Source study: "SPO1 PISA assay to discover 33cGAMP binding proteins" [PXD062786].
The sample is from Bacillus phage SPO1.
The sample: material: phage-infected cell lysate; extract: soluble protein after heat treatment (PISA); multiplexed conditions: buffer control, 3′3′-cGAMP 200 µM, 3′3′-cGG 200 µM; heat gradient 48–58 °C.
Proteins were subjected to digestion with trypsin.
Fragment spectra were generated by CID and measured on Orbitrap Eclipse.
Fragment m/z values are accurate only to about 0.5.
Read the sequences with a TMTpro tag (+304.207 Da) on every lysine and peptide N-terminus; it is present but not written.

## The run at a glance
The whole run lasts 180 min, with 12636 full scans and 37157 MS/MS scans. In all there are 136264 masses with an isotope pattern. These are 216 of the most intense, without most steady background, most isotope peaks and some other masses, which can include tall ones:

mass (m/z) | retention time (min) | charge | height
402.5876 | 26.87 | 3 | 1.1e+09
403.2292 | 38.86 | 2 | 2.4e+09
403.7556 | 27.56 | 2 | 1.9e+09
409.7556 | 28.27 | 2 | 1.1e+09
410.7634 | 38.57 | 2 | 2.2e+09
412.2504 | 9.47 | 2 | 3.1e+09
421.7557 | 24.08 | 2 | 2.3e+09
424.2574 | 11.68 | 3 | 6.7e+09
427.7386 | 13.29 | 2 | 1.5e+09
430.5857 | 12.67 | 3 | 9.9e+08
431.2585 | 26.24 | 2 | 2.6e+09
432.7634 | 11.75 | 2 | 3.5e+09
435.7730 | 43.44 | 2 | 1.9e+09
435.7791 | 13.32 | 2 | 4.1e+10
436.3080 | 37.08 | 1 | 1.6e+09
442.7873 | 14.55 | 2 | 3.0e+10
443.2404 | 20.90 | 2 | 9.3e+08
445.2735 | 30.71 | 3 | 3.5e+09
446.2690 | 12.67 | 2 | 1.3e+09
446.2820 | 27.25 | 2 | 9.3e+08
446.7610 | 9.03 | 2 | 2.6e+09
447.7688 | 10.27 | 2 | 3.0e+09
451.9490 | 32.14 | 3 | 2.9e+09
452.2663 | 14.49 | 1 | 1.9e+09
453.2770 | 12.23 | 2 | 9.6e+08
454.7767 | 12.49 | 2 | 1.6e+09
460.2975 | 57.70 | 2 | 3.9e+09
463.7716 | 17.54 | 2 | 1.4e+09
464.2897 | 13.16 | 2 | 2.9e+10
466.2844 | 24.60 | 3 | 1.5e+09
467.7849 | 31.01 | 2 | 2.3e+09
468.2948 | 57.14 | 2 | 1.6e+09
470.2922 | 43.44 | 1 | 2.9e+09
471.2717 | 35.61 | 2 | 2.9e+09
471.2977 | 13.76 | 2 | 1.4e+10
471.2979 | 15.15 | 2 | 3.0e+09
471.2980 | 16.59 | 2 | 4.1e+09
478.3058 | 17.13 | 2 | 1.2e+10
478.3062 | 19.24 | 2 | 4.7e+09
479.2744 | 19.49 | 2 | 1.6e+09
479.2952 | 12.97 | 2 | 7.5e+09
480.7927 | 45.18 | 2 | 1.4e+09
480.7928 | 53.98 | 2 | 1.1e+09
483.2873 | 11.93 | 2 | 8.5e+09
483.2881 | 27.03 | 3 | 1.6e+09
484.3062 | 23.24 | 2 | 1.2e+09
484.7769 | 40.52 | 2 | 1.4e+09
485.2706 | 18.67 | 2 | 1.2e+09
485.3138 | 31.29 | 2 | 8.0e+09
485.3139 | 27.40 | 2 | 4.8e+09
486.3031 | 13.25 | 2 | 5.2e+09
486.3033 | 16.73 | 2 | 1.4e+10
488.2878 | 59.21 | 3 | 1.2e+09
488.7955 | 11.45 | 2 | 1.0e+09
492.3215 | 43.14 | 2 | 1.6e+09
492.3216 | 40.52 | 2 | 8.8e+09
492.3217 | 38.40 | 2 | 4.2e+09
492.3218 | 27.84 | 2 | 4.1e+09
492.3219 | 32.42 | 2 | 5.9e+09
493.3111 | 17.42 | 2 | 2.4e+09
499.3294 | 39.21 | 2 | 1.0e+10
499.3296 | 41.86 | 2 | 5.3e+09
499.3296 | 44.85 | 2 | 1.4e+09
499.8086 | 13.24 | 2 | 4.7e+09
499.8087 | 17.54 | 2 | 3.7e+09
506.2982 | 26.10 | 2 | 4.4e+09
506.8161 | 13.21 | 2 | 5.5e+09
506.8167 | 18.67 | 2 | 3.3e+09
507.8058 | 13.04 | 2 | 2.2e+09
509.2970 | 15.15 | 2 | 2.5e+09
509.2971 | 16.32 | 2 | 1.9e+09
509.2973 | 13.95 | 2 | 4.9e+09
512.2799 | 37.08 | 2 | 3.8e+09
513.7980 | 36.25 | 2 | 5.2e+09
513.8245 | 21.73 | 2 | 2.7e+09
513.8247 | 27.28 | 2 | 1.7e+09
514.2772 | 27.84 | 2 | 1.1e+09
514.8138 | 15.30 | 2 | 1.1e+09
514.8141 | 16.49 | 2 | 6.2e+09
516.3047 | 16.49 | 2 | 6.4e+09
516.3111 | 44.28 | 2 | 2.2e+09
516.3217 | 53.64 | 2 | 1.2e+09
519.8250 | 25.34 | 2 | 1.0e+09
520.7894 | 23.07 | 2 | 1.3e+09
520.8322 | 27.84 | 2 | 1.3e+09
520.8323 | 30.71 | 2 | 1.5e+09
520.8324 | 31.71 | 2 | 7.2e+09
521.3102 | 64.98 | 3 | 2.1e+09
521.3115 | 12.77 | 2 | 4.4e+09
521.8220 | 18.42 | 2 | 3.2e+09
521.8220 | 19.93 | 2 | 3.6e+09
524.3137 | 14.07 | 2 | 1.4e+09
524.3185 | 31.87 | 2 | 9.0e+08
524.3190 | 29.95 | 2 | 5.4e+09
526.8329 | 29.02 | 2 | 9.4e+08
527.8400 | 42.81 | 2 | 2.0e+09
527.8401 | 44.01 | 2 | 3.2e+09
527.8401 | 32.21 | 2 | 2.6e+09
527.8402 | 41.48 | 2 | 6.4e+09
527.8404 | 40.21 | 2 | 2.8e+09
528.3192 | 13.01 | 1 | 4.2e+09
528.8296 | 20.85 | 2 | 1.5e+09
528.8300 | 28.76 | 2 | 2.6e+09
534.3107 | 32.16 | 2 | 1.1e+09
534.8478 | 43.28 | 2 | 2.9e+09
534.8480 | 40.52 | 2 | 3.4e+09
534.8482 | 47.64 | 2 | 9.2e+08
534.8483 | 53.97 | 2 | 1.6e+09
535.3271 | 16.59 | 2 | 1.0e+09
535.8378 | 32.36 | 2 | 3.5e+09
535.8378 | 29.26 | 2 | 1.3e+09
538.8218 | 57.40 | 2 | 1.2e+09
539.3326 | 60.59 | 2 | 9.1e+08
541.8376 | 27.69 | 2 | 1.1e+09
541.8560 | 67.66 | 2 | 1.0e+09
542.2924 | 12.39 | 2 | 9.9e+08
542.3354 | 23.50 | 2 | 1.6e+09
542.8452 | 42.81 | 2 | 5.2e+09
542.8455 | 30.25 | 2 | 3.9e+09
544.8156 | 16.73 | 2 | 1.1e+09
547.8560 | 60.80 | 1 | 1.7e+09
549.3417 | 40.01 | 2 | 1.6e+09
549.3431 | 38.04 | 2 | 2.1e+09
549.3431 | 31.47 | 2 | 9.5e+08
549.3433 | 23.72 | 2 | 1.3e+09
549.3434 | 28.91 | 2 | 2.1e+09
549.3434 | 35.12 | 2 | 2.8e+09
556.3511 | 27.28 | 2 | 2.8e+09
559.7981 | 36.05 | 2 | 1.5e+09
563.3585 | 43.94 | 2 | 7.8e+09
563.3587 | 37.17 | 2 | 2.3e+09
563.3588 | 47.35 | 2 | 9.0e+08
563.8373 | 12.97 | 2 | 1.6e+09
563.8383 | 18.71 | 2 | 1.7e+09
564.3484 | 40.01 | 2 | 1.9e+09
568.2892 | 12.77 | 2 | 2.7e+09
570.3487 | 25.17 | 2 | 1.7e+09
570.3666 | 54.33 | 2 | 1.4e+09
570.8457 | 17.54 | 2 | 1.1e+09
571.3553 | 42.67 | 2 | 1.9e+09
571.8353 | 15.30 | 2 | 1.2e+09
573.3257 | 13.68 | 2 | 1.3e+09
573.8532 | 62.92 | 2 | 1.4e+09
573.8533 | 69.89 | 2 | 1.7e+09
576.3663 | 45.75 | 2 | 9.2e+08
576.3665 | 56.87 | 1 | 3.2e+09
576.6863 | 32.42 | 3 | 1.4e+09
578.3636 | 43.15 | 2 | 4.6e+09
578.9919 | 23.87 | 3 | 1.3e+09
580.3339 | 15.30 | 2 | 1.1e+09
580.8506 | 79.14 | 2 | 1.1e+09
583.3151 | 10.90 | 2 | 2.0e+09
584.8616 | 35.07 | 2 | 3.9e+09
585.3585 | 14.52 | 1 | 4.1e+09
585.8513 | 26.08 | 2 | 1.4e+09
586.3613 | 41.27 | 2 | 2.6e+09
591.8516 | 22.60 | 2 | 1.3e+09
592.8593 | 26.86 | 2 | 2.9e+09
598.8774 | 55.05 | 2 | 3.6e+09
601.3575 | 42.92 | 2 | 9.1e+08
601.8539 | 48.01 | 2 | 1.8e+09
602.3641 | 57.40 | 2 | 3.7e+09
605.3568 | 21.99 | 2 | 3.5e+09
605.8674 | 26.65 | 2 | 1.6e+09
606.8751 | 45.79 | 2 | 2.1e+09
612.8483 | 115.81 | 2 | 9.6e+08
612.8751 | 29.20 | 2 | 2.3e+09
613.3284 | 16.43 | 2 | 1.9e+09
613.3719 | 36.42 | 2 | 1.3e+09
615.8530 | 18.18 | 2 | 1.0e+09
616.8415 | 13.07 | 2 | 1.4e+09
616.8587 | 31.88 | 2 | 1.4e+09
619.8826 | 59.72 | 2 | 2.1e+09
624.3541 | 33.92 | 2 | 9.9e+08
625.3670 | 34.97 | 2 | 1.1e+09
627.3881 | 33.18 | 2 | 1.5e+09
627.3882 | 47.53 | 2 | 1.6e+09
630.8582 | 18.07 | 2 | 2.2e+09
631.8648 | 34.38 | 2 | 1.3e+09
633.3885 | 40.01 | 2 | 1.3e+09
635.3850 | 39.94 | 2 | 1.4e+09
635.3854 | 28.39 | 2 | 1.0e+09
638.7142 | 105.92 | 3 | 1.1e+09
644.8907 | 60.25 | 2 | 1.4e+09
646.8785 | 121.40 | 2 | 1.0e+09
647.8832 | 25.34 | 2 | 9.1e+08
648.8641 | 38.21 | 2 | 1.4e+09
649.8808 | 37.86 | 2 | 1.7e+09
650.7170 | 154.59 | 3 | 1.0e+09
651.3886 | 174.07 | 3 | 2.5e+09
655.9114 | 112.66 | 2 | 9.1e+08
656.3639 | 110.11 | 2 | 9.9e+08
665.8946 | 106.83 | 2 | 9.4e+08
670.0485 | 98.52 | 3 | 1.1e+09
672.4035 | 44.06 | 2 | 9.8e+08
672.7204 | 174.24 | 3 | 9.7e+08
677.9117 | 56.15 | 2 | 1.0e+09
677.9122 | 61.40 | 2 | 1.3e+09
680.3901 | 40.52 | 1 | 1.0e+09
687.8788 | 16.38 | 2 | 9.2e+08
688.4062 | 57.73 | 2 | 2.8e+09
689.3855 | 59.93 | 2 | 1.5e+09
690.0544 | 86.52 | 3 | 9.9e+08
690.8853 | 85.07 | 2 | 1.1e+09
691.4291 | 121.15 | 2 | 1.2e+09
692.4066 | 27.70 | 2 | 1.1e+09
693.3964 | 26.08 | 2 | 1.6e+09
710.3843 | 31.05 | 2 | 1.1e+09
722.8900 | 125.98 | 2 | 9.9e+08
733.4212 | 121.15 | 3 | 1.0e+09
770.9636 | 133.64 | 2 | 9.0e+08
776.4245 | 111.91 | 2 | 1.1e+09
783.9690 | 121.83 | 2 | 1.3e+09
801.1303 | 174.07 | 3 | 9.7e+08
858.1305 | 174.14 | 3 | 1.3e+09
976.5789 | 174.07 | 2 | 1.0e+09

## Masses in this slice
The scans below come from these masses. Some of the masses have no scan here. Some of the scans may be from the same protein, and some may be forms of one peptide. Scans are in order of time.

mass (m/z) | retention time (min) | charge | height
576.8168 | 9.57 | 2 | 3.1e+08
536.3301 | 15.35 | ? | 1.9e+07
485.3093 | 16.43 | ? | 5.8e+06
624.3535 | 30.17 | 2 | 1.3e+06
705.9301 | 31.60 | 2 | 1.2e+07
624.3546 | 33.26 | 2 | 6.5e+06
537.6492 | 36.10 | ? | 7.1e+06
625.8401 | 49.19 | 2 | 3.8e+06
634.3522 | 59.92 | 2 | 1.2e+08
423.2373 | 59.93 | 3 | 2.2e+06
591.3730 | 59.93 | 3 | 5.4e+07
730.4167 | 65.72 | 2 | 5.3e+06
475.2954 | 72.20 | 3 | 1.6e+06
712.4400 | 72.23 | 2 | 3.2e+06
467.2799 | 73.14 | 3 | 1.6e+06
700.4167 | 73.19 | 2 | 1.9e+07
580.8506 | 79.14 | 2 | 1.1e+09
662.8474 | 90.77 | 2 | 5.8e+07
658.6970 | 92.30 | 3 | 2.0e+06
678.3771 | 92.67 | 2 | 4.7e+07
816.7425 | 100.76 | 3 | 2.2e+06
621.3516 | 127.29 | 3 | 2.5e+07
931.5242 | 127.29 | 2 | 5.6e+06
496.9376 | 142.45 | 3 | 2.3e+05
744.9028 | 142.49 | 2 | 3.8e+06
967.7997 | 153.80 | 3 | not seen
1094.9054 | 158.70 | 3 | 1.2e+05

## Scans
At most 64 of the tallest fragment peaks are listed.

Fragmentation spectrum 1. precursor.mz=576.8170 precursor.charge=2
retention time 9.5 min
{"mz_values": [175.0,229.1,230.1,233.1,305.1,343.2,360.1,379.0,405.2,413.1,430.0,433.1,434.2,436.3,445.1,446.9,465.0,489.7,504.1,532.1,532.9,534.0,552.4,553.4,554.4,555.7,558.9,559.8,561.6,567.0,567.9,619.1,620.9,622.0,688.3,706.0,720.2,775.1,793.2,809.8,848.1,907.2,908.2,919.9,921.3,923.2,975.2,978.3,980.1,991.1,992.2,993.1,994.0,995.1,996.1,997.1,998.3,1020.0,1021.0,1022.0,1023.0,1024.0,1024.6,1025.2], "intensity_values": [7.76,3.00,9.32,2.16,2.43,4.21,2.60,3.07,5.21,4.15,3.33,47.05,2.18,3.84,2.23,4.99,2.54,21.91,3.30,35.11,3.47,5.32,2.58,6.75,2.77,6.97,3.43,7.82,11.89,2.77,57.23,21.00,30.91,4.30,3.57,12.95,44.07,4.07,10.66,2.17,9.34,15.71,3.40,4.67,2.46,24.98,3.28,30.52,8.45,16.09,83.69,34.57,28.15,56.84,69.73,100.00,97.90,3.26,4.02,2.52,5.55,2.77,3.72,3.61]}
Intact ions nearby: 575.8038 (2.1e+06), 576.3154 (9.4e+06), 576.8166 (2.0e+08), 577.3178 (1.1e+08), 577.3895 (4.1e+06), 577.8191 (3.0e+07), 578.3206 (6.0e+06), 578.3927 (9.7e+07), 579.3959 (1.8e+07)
Sequence: QVSSSNAR
Confidence: very strong, 99%
Ion assignments:
175.0  y_1+
360.1  y_3+
430.0  y_4-NH3+
433.1  b_1+
434.2  b_1+ 13C
504.1  a_2+
532.1  b_2+
534.0  y_5+
567.9  precursor-H2O++
619.1  b_3+
620.9  y_6+
622.0  y_6+ 13C
720.2  y_7+
793.2  b_5+
907.2  b_6+
908.2  b_6+ 13C
978.3  b_7+

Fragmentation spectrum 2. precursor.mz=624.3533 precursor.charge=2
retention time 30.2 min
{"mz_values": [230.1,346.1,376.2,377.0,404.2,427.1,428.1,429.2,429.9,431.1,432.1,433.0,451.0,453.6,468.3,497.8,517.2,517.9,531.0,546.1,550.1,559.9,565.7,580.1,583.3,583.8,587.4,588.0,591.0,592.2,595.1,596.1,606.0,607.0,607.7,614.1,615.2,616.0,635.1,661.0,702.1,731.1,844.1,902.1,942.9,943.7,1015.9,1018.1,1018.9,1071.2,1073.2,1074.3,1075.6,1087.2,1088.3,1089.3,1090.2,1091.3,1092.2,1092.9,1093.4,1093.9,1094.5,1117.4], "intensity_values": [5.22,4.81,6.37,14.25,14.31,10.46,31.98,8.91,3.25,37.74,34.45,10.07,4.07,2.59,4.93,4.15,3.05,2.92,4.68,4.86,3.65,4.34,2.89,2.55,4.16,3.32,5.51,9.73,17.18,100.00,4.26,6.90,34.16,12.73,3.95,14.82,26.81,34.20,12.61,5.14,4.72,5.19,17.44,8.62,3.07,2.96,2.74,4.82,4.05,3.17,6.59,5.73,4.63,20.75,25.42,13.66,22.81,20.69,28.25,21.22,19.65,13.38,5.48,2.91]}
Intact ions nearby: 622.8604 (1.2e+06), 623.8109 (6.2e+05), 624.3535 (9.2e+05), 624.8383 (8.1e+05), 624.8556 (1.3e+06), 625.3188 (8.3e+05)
Sequence: VIANAEGNR
Confidence: strong, 95%
Ion assignments:
346.1  y_3+
376.2  a_1+
404.2  b_1+
517.2  b_2+
615.2  precursor-H2O++

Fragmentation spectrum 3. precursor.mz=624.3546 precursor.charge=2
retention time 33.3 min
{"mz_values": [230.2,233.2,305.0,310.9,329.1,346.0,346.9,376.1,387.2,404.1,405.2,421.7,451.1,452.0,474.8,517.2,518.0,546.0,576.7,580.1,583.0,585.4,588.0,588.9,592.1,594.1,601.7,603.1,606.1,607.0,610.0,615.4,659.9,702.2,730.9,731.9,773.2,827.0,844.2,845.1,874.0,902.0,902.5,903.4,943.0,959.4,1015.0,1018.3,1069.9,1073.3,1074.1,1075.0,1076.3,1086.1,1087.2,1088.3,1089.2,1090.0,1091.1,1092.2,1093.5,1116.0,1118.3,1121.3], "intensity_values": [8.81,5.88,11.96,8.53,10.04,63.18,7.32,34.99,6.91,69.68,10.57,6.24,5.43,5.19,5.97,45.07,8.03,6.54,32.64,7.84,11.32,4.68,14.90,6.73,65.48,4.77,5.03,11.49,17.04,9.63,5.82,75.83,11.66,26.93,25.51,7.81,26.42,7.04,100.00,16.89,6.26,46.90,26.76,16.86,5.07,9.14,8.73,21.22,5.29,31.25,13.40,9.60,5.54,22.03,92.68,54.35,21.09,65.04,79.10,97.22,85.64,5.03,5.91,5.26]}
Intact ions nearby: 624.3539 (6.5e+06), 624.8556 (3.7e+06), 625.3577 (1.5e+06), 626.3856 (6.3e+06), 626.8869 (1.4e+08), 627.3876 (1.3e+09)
Same precursor as scan 2, but 3 min later. Recurring here: that scan's b_1+, b_2+ and y_3+.
Sequence: VIANAEGNR
Confidence: very strong, 99%
Ion assignments:
346.0  y_3+
376.1  a_1+
404.1  b_1+
405.2  b_1+ 13C
474.8  y_4+
517.2  b_2+
518.0  b_2+ 13C
546.0  y_5+
588.0  b_3+
588.9  b_3+ 13C
615.4  precursor-H2O++
659.9  y_6+
702.2  b_4+
730.9  y_7+
731.9  y_7+ 13C
773.2  b_5+
827.0  y_8-NH3+
844.2  y_8+
845.1  y_8+ 13C
902.5  b_6+
903.4  b_6+ 13C
959.4  b_7+
1073.3  b_8+
1074.1  b_8+ 13C

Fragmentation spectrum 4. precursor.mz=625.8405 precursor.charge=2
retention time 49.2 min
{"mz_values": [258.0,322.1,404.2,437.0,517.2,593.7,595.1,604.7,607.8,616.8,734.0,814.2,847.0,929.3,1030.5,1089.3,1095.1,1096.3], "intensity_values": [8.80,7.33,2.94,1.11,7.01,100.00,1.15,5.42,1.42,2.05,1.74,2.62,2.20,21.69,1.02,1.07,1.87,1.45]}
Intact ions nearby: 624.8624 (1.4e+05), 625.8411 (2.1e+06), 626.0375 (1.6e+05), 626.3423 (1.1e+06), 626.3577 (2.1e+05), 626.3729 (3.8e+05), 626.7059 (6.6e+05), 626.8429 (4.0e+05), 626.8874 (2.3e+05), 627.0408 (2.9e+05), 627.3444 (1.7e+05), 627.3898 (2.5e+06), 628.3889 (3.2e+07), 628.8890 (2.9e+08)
Sequence: VIPAEDM(ox)R
Confidence: moderate, 65%
Ion assignments:
322.1  y_2+
404.2  b_1+
437.0  y_3+
517.2  b_2+
616.8  precursor-H2O++
814.2  b_5+
847.0  y_7+
929.3  b_6+

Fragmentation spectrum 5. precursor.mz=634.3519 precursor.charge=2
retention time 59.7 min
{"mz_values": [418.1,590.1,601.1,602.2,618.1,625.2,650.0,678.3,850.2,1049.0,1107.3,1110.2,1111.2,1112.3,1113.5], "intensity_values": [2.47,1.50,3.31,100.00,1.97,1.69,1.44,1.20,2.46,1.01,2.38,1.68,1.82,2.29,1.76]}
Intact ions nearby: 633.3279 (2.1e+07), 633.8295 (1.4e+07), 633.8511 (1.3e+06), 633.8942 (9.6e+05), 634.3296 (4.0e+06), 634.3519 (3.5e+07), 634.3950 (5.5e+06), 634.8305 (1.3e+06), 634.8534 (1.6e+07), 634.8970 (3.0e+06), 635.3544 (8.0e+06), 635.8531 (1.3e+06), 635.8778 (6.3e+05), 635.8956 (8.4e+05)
Sequence: IAEGASM(ox)LR
Confidence: strong, 90%
Ion assignments:
601.1  b_3-NH3+
850.2  y_8+

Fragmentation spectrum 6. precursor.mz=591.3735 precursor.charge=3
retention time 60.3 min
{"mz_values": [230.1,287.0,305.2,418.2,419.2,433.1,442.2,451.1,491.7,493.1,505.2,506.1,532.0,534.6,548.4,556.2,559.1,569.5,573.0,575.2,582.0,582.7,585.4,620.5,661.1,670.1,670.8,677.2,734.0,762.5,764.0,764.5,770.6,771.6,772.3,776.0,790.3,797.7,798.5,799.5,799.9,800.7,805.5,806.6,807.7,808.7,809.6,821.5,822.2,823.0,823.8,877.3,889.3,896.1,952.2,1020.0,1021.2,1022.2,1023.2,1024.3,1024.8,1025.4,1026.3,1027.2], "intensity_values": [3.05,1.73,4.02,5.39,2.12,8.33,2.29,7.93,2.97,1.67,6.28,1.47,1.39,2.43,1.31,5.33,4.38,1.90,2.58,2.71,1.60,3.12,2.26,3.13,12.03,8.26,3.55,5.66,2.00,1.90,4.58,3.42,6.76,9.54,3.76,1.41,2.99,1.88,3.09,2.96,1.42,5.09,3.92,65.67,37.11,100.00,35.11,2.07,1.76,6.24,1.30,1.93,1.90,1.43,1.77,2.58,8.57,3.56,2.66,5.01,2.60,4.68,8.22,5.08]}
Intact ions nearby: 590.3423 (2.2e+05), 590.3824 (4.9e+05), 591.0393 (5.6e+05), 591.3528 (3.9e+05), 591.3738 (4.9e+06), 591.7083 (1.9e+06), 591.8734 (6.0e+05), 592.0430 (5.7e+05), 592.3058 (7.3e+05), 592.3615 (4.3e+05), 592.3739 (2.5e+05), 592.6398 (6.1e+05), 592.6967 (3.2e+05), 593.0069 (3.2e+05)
Sequence: QVEEVKK
Confidence: strong, 85%
Ion assignments:
433.1  b_1+
451.1  y_1+
556.2  y_4++
661.1  b_3+ or b_6++
670.1  y_6++
772.3  b_4-H2O+
790.3  b_4+
889.3  b_5+

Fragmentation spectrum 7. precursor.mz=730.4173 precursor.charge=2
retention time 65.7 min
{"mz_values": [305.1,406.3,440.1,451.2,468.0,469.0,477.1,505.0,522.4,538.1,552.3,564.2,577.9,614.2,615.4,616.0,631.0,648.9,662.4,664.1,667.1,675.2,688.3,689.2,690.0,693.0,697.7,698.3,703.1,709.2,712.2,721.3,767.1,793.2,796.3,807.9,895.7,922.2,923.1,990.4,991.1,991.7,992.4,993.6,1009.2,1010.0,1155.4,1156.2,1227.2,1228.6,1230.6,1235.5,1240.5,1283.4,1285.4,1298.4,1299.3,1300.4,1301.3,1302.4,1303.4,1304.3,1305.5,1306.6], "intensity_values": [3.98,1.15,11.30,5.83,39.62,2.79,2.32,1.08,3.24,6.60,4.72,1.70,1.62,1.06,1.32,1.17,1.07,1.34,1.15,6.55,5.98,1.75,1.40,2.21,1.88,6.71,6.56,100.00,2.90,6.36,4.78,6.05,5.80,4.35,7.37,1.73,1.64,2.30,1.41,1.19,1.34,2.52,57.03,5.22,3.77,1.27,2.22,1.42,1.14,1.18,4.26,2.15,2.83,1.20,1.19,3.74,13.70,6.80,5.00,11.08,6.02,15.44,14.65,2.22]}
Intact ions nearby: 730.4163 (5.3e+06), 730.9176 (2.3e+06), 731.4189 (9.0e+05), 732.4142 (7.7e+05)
Sequence: YPVEESK
Confidence: very strong, 99%
Ion assignments:
440.1  a_1+
451.2  y_1+
468.0  b_1+
469.0  b_1+ 13C
538.1  y_2+
664.1  b_3+
667.1  y_3+
721.3  precursor-H2O++
793.2  b_4+
796.3  y_4+
922.2  b_5+
923.1  b_5+ 13C
992.4  y_6+
1009.2  b_6+
1010.0  b_6+ 13C

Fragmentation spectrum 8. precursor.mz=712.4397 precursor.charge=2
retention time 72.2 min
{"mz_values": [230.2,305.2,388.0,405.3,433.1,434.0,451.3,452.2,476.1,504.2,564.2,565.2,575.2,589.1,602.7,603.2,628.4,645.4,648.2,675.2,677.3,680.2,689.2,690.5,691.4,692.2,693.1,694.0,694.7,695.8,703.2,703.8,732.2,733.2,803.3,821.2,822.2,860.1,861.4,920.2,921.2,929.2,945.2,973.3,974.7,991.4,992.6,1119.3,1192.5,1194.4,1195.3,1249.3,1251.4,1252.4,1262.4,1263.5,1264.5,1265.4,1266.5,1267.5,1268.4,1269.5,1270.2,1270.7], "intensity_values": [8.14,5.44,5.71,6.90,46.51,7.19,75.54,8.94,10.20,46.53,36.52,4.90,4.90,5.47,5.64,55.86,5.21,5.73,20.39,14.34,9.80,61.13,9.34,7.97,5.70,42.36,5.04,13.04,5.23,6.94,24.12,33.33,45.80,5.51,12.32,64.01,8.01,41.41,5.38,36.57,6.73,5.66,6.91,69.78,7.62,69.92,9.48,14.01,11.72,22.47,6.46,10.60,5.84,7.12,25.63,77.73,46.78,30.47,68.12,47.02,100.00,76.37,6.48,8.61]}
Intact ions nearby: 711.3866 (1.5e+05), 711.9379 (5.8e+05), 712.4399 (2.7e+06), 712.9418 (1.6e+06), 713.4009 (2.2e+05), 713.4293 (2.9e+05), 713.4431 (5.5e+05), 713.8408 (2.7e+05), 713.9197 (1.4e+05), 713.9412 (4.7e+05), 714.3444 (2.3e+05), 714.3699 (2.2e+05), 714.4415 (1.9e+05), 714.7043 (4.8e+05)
Sequence: QAVEQLK
Confidence: very strong, 99%
Ion assignments:
405.3  a_1+
433.1  b_1+
451.3  y_1+
452.2  y_1+ 13C
476.1  a_2+
504.2  b_2+
564.2  y_2+
565.2  y_2+ 13C
575.2  a_3+
603.2  b_3+
675.2  y_3-NH3+
692.2  y_3+
693.1  y_3+ 13C
703.2  precursor-H2O++
732.2  b_4+
733.2  b_4+ 13C
803.3  y_4-H2O+
821.2  y_4+
822.2  y_4+ 13C
860.1  b_5+
920.2  y_5+
921.2  y_5+ 13C
973.3  b_6+
991.4  y_6+
992.6  y_6+ 13C

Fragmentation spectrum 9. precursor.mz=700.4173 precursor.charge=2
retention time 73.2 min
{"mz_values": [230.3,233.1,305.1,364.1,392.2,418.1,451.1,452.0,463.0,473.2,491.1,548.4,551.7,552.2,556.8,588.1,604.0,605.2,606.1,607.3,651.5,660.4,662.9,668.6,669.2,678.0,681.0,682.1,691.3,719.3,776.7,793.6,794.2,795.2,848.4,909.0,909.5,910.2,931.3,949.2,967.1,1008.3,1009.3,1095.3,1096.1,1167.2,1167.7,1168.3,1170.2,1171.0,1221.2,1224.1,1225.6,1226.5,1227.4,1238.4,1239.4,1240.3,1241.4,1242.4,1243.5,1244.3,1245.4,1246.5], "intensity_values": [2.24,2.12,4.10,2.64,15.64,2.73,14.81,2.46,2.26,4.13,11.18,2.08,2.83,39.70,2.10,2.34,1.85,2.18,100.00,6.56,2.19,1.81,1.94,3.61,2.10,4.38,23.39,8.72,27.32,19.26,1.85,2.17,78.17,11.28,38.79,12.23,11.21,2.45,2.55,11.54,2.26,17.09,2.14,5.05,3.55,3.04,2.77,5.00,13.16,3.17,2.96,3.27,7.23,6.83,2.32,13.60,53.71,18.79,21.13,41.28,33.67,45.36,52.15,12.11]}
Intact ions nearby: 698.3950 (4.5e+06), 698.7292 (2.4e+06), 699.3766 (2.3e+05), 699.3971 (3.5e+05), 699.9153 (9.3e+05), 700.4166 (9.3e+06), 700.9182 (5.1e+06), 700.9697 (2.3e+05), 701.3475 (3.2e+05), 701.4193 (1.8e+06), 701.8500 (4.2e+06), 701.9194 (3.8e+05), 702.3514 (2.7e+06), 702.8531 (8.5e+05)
Sequence: SVDIETK
Confidence: very strong, 99%
Ion assignments:
364.1  a_1+
392.2  b_1+
451.1  y_1+
452.0  y_1+ 13C
463.0  a_2+
473.2  b_2-H2O+
491.1  b_2+
552.2  y_2+
588.1  b_3-H2O+
606.1  b_3+
607.3  b_3+ 13C
681.0  y_3+
682.1  y_3+ 13C
691.3  precursor-H2O++
719.3  b_4+
794.2  y_4+
795.2  y_4+ 13C
848.4  b_5+
909.0  y_5+
931.3  b_6-H2O+
949.2  b_6+
1008.3  y_6+
1009.3  y_6+ 13C

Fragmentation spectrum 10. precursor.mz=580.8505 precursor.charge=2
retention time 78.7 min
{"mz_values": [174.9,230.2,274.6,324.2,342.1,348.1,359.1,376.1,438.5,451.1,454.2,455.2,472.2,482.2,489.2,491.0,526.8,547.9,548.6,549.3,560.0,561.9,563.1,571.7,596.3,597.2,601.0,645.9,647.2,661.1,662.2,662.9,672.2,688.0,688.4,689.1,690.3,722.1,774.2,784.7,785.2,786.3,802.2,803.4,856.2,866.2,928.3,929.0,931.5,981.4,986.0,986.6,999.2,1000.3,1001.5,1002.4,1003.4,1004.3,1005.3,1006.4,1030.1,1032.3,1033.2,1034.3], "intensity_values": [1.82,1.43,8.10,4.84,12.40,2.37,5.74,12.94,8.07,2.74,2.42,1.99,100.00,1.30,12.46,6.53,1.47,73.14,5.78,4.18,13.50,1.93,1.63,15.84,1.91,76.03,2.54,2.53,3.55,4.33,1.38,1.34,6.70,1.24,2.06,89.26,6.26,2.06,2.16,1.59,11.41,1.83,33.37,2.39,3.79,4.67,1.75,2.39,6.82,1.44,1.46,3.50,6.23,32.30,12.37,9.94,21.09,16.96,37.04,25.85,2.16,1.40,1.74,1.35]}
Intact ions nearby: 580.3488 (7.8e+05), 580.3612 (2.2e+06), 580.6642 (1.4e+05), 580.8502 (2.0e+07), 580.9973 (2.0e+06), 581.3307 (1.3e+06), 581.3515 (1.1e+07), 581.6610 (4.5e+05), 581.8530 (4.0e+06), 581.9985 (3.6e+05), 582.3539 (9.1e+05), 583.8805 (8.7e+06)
Sequence: ALAELPSR
Confidence: very strong, 99%
Ion assignments:
342.1  y_3-NH3+
348.1  a_1+
359.1  y_3+
376.1  b_1+
454.2  y_4-H2O+
472.2  y_4+
489.2  b_2+
560.0  b_3+
571.7  precursor-H2O++
601.0  y_5+
672.2  y_6+
689.1  b_4+
785.2  y_7+
786.3  y_7+ 13C
802.2  b_5+
803.4  b_5+ 13C
986.6  b_7+

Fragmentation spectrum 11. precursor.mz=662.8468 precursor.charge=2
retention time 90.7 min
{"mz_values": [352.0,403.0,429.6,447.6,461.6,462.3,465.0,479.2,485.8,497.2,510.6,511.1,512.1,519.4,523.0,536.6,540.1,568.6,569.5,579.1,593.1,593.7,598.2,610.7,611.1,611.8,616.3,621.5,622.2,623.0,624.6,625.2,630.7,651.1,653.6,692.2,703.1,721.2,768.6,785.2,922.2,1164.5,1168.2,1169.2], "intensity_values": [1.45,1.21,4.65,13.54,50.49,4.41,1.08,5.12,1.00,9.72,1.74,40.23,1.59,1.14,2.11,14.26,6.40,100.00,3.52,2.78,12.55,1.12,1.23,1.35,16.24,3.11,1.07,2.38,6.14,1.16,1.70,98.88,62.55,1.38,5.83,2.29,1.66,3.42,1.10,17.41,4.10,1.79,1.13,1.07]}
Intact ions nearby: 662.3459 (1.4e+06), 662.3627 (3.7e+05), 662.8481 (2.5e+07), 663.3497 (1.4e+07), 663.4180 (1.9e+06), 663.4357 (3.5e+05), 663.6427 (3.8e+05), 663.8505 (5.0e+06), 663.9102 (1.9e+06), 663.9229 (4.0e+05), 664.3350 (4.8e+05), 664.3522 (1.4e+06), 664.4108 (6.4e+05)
Sequence: AM(ox)VYHVDLG
Confidence: very strong, 99%
Ion assignments:
461.6  b_5++
511.1  b_6++
523.0  b_2+
540.1  y_5+
568.6  b_7++
622.2  b_3+
625.2  b_8++
653.6  precursor-H2O++
785.2  b_4+
922.2  b_5+

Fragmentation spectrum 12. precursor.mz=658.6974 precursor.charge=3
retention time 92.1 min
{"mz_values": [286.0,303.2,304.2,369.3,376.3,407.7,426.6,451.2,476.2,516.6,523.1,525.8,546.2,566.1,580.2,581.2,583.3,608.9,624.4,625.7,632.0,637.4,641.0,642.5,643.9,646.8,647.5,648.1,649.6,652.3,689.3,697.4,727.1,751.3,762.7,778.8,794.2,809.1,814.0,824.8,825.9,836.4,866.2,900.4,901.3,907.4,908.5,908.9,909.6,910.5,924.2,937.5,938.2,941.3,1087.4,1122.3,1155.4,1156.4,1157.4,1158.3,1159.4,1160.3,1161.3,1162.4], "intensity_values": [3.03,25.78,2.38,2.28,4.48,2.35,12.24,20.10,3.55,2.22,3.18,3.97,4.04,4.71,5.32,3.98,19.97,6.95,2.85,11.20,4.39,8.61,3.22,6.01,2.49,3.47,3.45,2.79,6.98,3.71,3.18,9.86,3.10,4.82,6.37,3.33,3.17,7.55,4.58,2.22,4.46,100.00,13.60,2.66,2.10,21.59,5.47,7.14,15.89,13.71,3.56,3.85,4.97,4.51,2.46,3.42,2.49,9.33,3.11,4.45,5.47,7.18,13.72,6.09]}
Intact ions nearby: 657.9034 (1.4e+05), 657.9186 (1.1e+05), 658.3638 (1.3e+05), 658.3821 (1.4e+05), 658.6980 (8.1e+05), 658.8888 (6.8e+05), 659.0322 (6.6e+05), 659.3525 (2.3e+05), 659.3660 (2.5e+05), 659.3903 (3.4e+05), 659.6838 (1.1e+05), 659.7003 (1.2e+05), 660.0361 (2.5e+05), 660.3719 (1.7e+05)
Sequence: KDVVDEVYDQR
Confidence: very strong, 99%
Ion assignments:
303.2  y_2+
426.6  b_2++
583.3  b_5++
648.1  b_6++
697.4  b_7++
836.4  b_9++
907.4  y_7-NH3+
908.5  y_7-NH3+ 13C

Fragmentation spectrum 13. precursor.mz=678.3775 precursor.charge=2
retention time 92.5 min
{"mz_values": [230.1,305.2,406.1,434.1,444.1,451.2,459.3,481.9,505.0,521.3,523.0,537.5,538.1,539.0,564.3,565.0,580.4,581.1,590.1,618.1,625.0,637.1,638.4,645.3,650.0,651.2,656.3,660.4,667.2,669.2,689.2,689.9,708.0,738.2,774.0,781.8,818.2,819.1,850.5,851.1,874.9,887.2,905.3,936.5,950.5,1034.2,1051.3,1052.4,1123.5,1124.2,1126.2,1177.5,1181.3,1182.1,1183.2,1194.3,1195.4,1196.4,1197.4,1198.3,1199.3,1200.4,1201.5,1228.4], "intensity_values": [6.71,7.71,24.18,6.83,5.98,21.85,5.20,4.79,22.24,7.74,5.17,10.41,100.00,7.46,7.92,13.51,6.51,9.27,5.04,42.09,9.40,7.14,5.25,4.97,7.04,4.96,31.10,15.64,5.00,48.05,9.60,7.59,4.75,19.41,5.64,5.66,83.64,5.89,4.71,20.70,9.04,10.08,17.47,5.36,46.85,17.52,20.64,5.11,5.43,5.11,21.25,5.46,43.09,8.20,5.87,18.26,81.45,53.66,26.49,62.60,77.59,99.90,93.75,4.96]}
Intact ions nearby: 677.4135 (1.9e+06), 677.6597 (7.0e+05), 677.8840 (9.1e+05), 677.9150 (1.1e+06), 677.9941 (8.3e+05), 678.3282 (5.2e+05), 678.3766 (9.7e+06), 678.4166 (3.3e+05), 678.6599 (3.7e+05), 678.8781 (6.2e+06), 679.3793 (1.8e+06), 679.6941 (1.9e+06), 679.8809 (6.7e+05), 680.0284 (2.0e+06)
Sequence: TVIAESFER
Confidence: very strong, 99%
Ion assignments:
406.1  b_1+
434.1  y_3-NH3+
451.2  y_3+
505.0  b_2+
538.1  y_4+
539.0  y_4+ 13C
590.1  a_3+
618.1  b_3+
650.0  y_5-NH3+
667.2  y_5+
669.2  precursor-H2O++
689.2  b_4+
738.2  y_6+
818.2  b_5+
819.1  b_5+ 13C
851.1  y_7+
887.2  b_6-H2O+
905.3  b_6+
950.5  y_8+
1181.3  b_8+
1182.1  b_8+ 13C

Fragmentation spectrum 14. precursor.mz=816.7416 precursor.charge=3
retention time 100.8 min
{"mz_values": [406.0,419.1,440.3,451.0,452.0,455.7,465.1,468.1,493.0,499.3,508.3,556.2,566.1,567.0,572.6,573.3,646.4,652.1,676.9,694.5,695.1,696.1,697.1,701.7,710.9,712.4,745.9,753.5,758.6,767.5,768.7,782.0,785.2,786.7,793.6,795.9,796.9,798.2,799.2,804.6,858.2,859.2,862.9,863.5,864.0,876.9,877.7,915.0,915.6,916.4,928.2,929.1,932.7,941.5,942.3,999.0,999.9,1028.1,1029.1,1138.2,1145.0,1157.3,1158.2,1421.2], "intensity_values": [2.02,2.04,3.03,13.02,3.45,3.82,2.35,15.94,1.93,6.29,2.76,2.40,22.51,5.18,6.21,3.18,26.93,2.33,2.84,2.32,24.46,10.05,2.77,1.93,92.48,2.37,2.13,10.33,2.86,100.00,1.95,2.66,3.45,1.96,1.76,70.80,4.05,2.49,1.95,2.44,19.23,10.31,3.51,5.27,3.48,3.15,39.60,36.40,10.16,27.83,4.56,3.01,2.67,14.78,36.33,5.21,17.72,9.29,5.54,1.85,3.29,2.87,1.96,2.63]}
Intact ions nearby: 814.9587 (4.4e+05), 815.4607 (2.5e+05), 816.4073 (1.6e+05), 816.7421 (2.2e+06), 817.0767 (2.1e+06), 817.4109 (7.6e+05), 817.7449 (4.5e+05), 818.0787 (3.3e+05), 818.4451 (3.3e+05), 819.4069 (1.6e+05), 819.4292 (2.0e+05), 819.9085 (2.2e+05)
Sequence: NHEGSVSFEEIGYEDK
Confidence: very strong, 99%
Ion assignments:
419.1  b_1+
451.0  y_1+
452.0  y_1+ 13C
556.2  b_2+
566.1  y_2+
567.0  y_2+ 13C
646.4  b_9++
695.1  y_3+
696.1  y_3+ 13C
710.9  b_10++
767.5  b_11++
795.9  b_12++
858.2  y_4+
859.2  y_4+ 13C
877.7  b_13++
915.0  y_5+
928.2  b_6+
929.1  b_6+ 13C
942.3  b_14++
999.9  b_15++
1028.1  y_6+
1029.1  y_6+ 13C
1157.3  y_7+
1158.2  y_7+ 13C

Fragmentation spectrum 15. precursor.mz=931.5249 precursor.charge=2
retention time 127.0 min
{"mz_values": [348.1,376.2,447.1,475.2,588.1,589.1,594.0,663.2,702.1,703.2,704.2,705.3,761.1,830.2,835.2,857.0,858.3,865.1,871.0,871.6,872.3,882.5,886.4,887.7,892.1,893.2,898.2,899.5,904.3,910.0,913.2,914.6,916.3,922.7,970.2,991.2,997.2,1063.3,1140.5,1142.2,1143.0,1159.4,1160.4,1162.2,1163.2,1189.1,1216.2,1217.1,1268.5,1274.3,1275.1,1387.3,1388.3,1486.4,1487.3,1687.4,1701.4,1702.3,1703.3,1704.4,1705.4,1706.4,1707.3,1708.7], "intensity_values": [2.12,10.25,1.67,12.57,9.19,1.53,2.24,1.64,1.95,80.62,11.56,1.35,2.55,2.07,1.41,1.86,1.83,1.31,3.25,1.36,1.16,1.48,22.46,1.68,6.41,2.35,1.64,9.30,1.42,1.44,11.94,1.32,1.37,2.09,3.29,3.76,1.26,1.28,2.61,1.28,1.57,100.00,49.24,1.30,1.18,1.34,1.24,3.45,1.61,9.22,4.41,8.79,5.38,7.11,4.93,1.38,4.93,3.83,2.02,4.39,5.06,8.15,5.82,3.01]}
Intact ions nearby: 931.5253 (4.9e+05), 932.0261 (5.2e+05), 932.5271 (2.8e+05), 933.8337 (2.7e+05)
Sequence: AVIDPAVGLQGYQAR
Confidence: very strong, 99%
Ion assignments:
348.1  a_1+
376.2  b_1+
475.2  b_2+
588.1  b_3+
589.1  b_3+ 13C
594.0  y_5+
703.2  b_4+
704.2  b_4+ 13C
892.1  y_8+
893.2  y_8+ 13C
970.2  b_7+
991.2  y_9+
1140.5  b_9+
1159.4  y_11+
1160.4  y_11+ 13C
1274.3  y_12+
1275.1  y_12+ 13C
1387.3  y_13+
1388.3  y_13+ 13C
1486.4  y_14+
1487.3  y_14+ 13C

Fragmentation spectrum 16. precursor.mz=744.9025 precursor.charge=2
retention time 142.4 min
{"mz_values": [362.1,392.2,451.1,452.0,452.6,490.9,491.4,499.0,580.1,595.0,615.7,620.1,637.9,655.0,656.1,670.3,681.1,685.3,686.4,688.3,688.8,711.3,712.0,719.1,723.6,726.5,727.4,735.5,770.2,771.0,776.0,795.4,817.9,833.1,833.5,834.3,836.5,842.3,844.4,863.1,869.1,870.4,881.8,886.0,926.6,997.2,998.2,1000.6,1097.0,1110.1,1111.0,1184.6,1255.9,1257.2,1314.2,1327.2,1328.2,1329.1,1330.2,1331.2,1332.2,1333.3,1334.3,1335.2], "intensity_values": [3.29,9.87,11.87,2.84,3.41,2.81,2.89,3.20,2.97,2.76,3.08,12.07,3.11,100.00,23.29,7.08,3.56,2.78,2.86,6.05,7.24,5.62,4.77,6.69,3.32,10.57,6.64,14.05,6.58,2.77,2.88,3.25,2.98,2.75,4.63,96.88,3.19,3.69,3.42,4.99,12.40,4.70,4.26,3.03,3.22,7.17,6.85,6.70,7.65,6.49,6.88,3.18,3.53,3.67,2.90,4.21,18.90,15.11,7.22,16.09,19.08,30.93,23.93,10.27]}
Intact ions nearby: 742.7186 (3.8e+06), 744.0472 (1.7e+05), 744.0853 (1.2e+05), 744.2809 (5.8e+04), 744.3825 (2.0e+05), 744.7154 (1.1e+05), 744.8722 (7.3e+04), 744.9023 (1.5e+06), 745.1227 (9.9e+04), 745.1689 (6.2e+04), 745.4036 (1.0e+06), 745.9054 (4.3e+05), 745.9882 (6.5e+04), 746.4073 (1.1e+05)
Sequence: SVEVDYLFGR
Confidence: very strong, 99%
Ion assignments:
392.2  b_1+
620.1  b_3+
655.0  y_5+
656.1  y_5+ 13C
719.1  b_4+
735.5  precursor-H2O++
770.2  y_6+
771.0  y_6+ 13C
834.3  b_5+
869.1  y_7+
997.2  b_6+

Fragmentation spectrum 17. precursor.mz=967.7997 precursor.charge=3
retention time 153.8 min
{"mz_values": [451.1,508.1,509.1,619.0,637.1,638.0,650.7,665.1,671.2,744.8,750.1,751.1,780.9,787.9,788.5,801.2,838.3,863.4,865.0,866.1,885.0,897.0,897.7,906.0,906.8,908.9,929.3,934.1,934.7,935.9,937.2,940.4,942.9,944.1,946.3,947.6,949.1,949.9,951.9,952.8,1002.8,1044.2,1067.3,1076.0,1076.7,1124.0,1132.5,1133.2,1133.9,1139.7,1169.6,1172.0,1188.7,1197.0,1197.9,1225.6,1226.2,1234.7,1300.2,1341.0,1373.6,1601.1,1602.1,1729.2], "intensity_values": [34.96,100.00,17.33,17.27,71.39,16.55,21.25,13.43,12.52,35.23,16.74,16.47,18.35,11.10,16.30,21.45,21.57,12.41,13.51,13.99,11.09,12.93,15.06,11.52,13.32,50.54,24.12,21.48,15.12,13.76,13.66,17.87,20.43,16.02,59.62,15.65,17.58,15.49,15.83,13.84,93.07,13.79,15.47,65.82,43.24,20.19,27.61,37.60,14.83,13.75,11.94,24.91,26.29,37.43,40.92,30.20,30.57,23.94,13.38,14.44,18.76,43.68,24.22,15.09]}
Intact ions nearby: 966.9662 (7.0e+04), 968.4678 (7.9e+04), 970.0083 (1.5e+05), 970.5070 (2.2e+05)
Sequence: GM(ox)QDNSSADDFIQQM(ox)FLEGK
Confidence: very strong, 99%
Ion assignments:
451.1  y_1+
508.1  y_2+
637.1  y_3+ or b_3+
650.7  y_8++
671.2  b_10++
744.8  b_11++
750.1  y_4+
780.9  y_10++
801.2  b_12++
838.3  y_11++
866.1  b_5+
929.3  b_14++
1002.8  b_15++
1044.2  y_6+
1076.7  b_16++
1124.0  b_17-H2O++ or y_17-H2O++
1133.2  y_17++ or b_17++
1197.0  y_18++
1197.9  b_18++
1225.6  b_19++
1300.2  y_8+

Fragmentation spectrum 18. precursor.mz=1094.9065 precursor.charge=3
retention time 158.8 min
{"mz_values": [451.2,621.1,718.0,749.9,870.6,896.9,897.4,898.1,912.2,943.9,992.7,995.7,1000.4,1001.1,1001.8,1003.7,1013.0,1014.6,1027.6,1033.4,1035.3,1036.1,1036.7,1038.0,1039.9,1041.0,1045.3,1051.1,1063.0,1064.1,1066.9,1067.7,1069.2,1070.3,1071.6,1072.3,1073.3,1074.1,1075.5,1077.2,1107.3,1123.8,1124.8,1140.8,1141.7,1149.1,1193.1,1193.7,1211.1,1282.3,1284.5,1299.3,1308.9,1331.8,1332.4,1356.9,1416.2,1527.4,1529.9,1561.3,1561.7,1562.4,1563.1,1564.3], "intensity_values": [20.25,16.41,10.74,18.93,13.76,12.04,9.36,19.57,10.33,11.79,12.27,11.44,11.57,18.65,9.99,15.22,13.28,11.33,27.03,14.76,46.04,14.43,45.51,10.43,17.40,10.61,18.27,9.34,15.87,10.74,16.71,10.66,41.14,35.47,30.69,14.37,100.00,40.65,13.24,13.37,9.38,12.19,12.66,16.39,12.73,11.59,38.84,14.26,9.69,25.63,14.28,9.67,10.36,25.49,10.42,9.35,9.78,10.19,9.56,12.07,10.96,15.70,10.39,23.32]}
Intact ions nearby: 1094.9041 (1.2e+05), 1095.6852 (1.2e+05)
Sequence: NSIEATDGTPAHLQM(ox)LAAAGDFEGLK picked at isotope +1
Confidence: very strong, 99%
Ion assignments:
451.2  y_1+
621.1  y_3+
870.6  b_14++
897.4  y_5+
943.9  b_15++
1000.4  b_16++
1035.3  b_7+
1036.1  b_7+ 13C
1045.3  y_17++
1069.2  y_7+
1070.3  y_7+ 13C
1071.6  b_18++
1107.3  b_19++
1123.8  y_19++
1193.1  b_21++ or b_9+
1282.3  y_10+
1331.8  y_23++
1416.2  b_25++

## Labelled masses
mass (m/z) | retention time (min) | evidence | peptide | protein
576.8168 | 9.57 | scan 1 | QVSSSNAR | Gp34.44 (B6V2Z8)
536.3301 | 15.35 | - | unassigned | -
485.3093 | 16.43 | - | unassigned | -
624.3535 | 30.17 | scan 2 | VIANAEGNR | -
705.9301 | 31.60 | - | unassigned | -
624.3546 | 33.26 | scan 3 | VIANAEGNR | -
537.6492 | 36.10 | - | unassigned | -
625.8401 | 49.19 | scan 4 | VIPAEDM(ox)R (uncertain) | Gp34.44 (B6V2Z8), if the peptide is right
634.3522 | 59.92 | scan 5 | IAEGASM(ox)LR | -
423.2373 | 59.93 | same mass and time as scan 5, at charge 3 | IAEGASM(ox)LR | -
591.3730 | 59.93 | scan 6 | QVEEVKK | Putative gene 45 protein (O48399)
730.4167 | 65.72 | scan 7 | YPVEESK | -
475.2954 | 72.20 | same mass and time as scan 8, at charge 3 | QAVEQLK | -
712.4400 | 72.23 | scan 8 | QAVEQLK | -
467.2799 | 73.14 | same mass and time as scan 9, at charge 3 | SVDIETK | -
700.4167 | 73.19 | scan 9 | SVDIETK | -
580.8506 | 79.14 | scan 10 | ALAELPSR | -
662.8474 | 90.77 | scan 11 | AM(ox)VYHVDLG | Putative gene 45 protein (O48399)
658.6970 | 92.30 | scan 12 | KDVVDEVYDQR | -
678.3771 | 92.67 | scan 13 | TVIAESFER | -
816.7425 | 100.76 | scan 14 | NHEGSVSFEEIGYEDK | Putative gene 45 protein (O48399)
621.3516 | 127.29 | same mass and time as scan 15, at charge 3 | AVIDPAVGLQGYQAR | -
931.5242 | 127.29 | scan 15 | AVIDPAVGLQGYQAR | -
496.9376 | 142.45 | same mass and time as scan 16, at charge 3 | SVEVDYLFGR | -
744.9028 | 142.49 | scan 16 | SVEVDYLFGR | -
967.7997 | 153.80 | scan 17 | GM(ox)QDNSSADDFIQQM(ox)FLEGK | -
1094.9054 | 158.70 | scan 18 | NSIEATDGTPAHLQM(ox)LAAAGDFEGLK picked at isotope +1 | -

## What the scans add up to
- Scans 6, 11 and 14: 3 peptides of Putative gene 45 protein (45, O48399). These scans cover residues 6-12 and 75-99 of its 99 residues.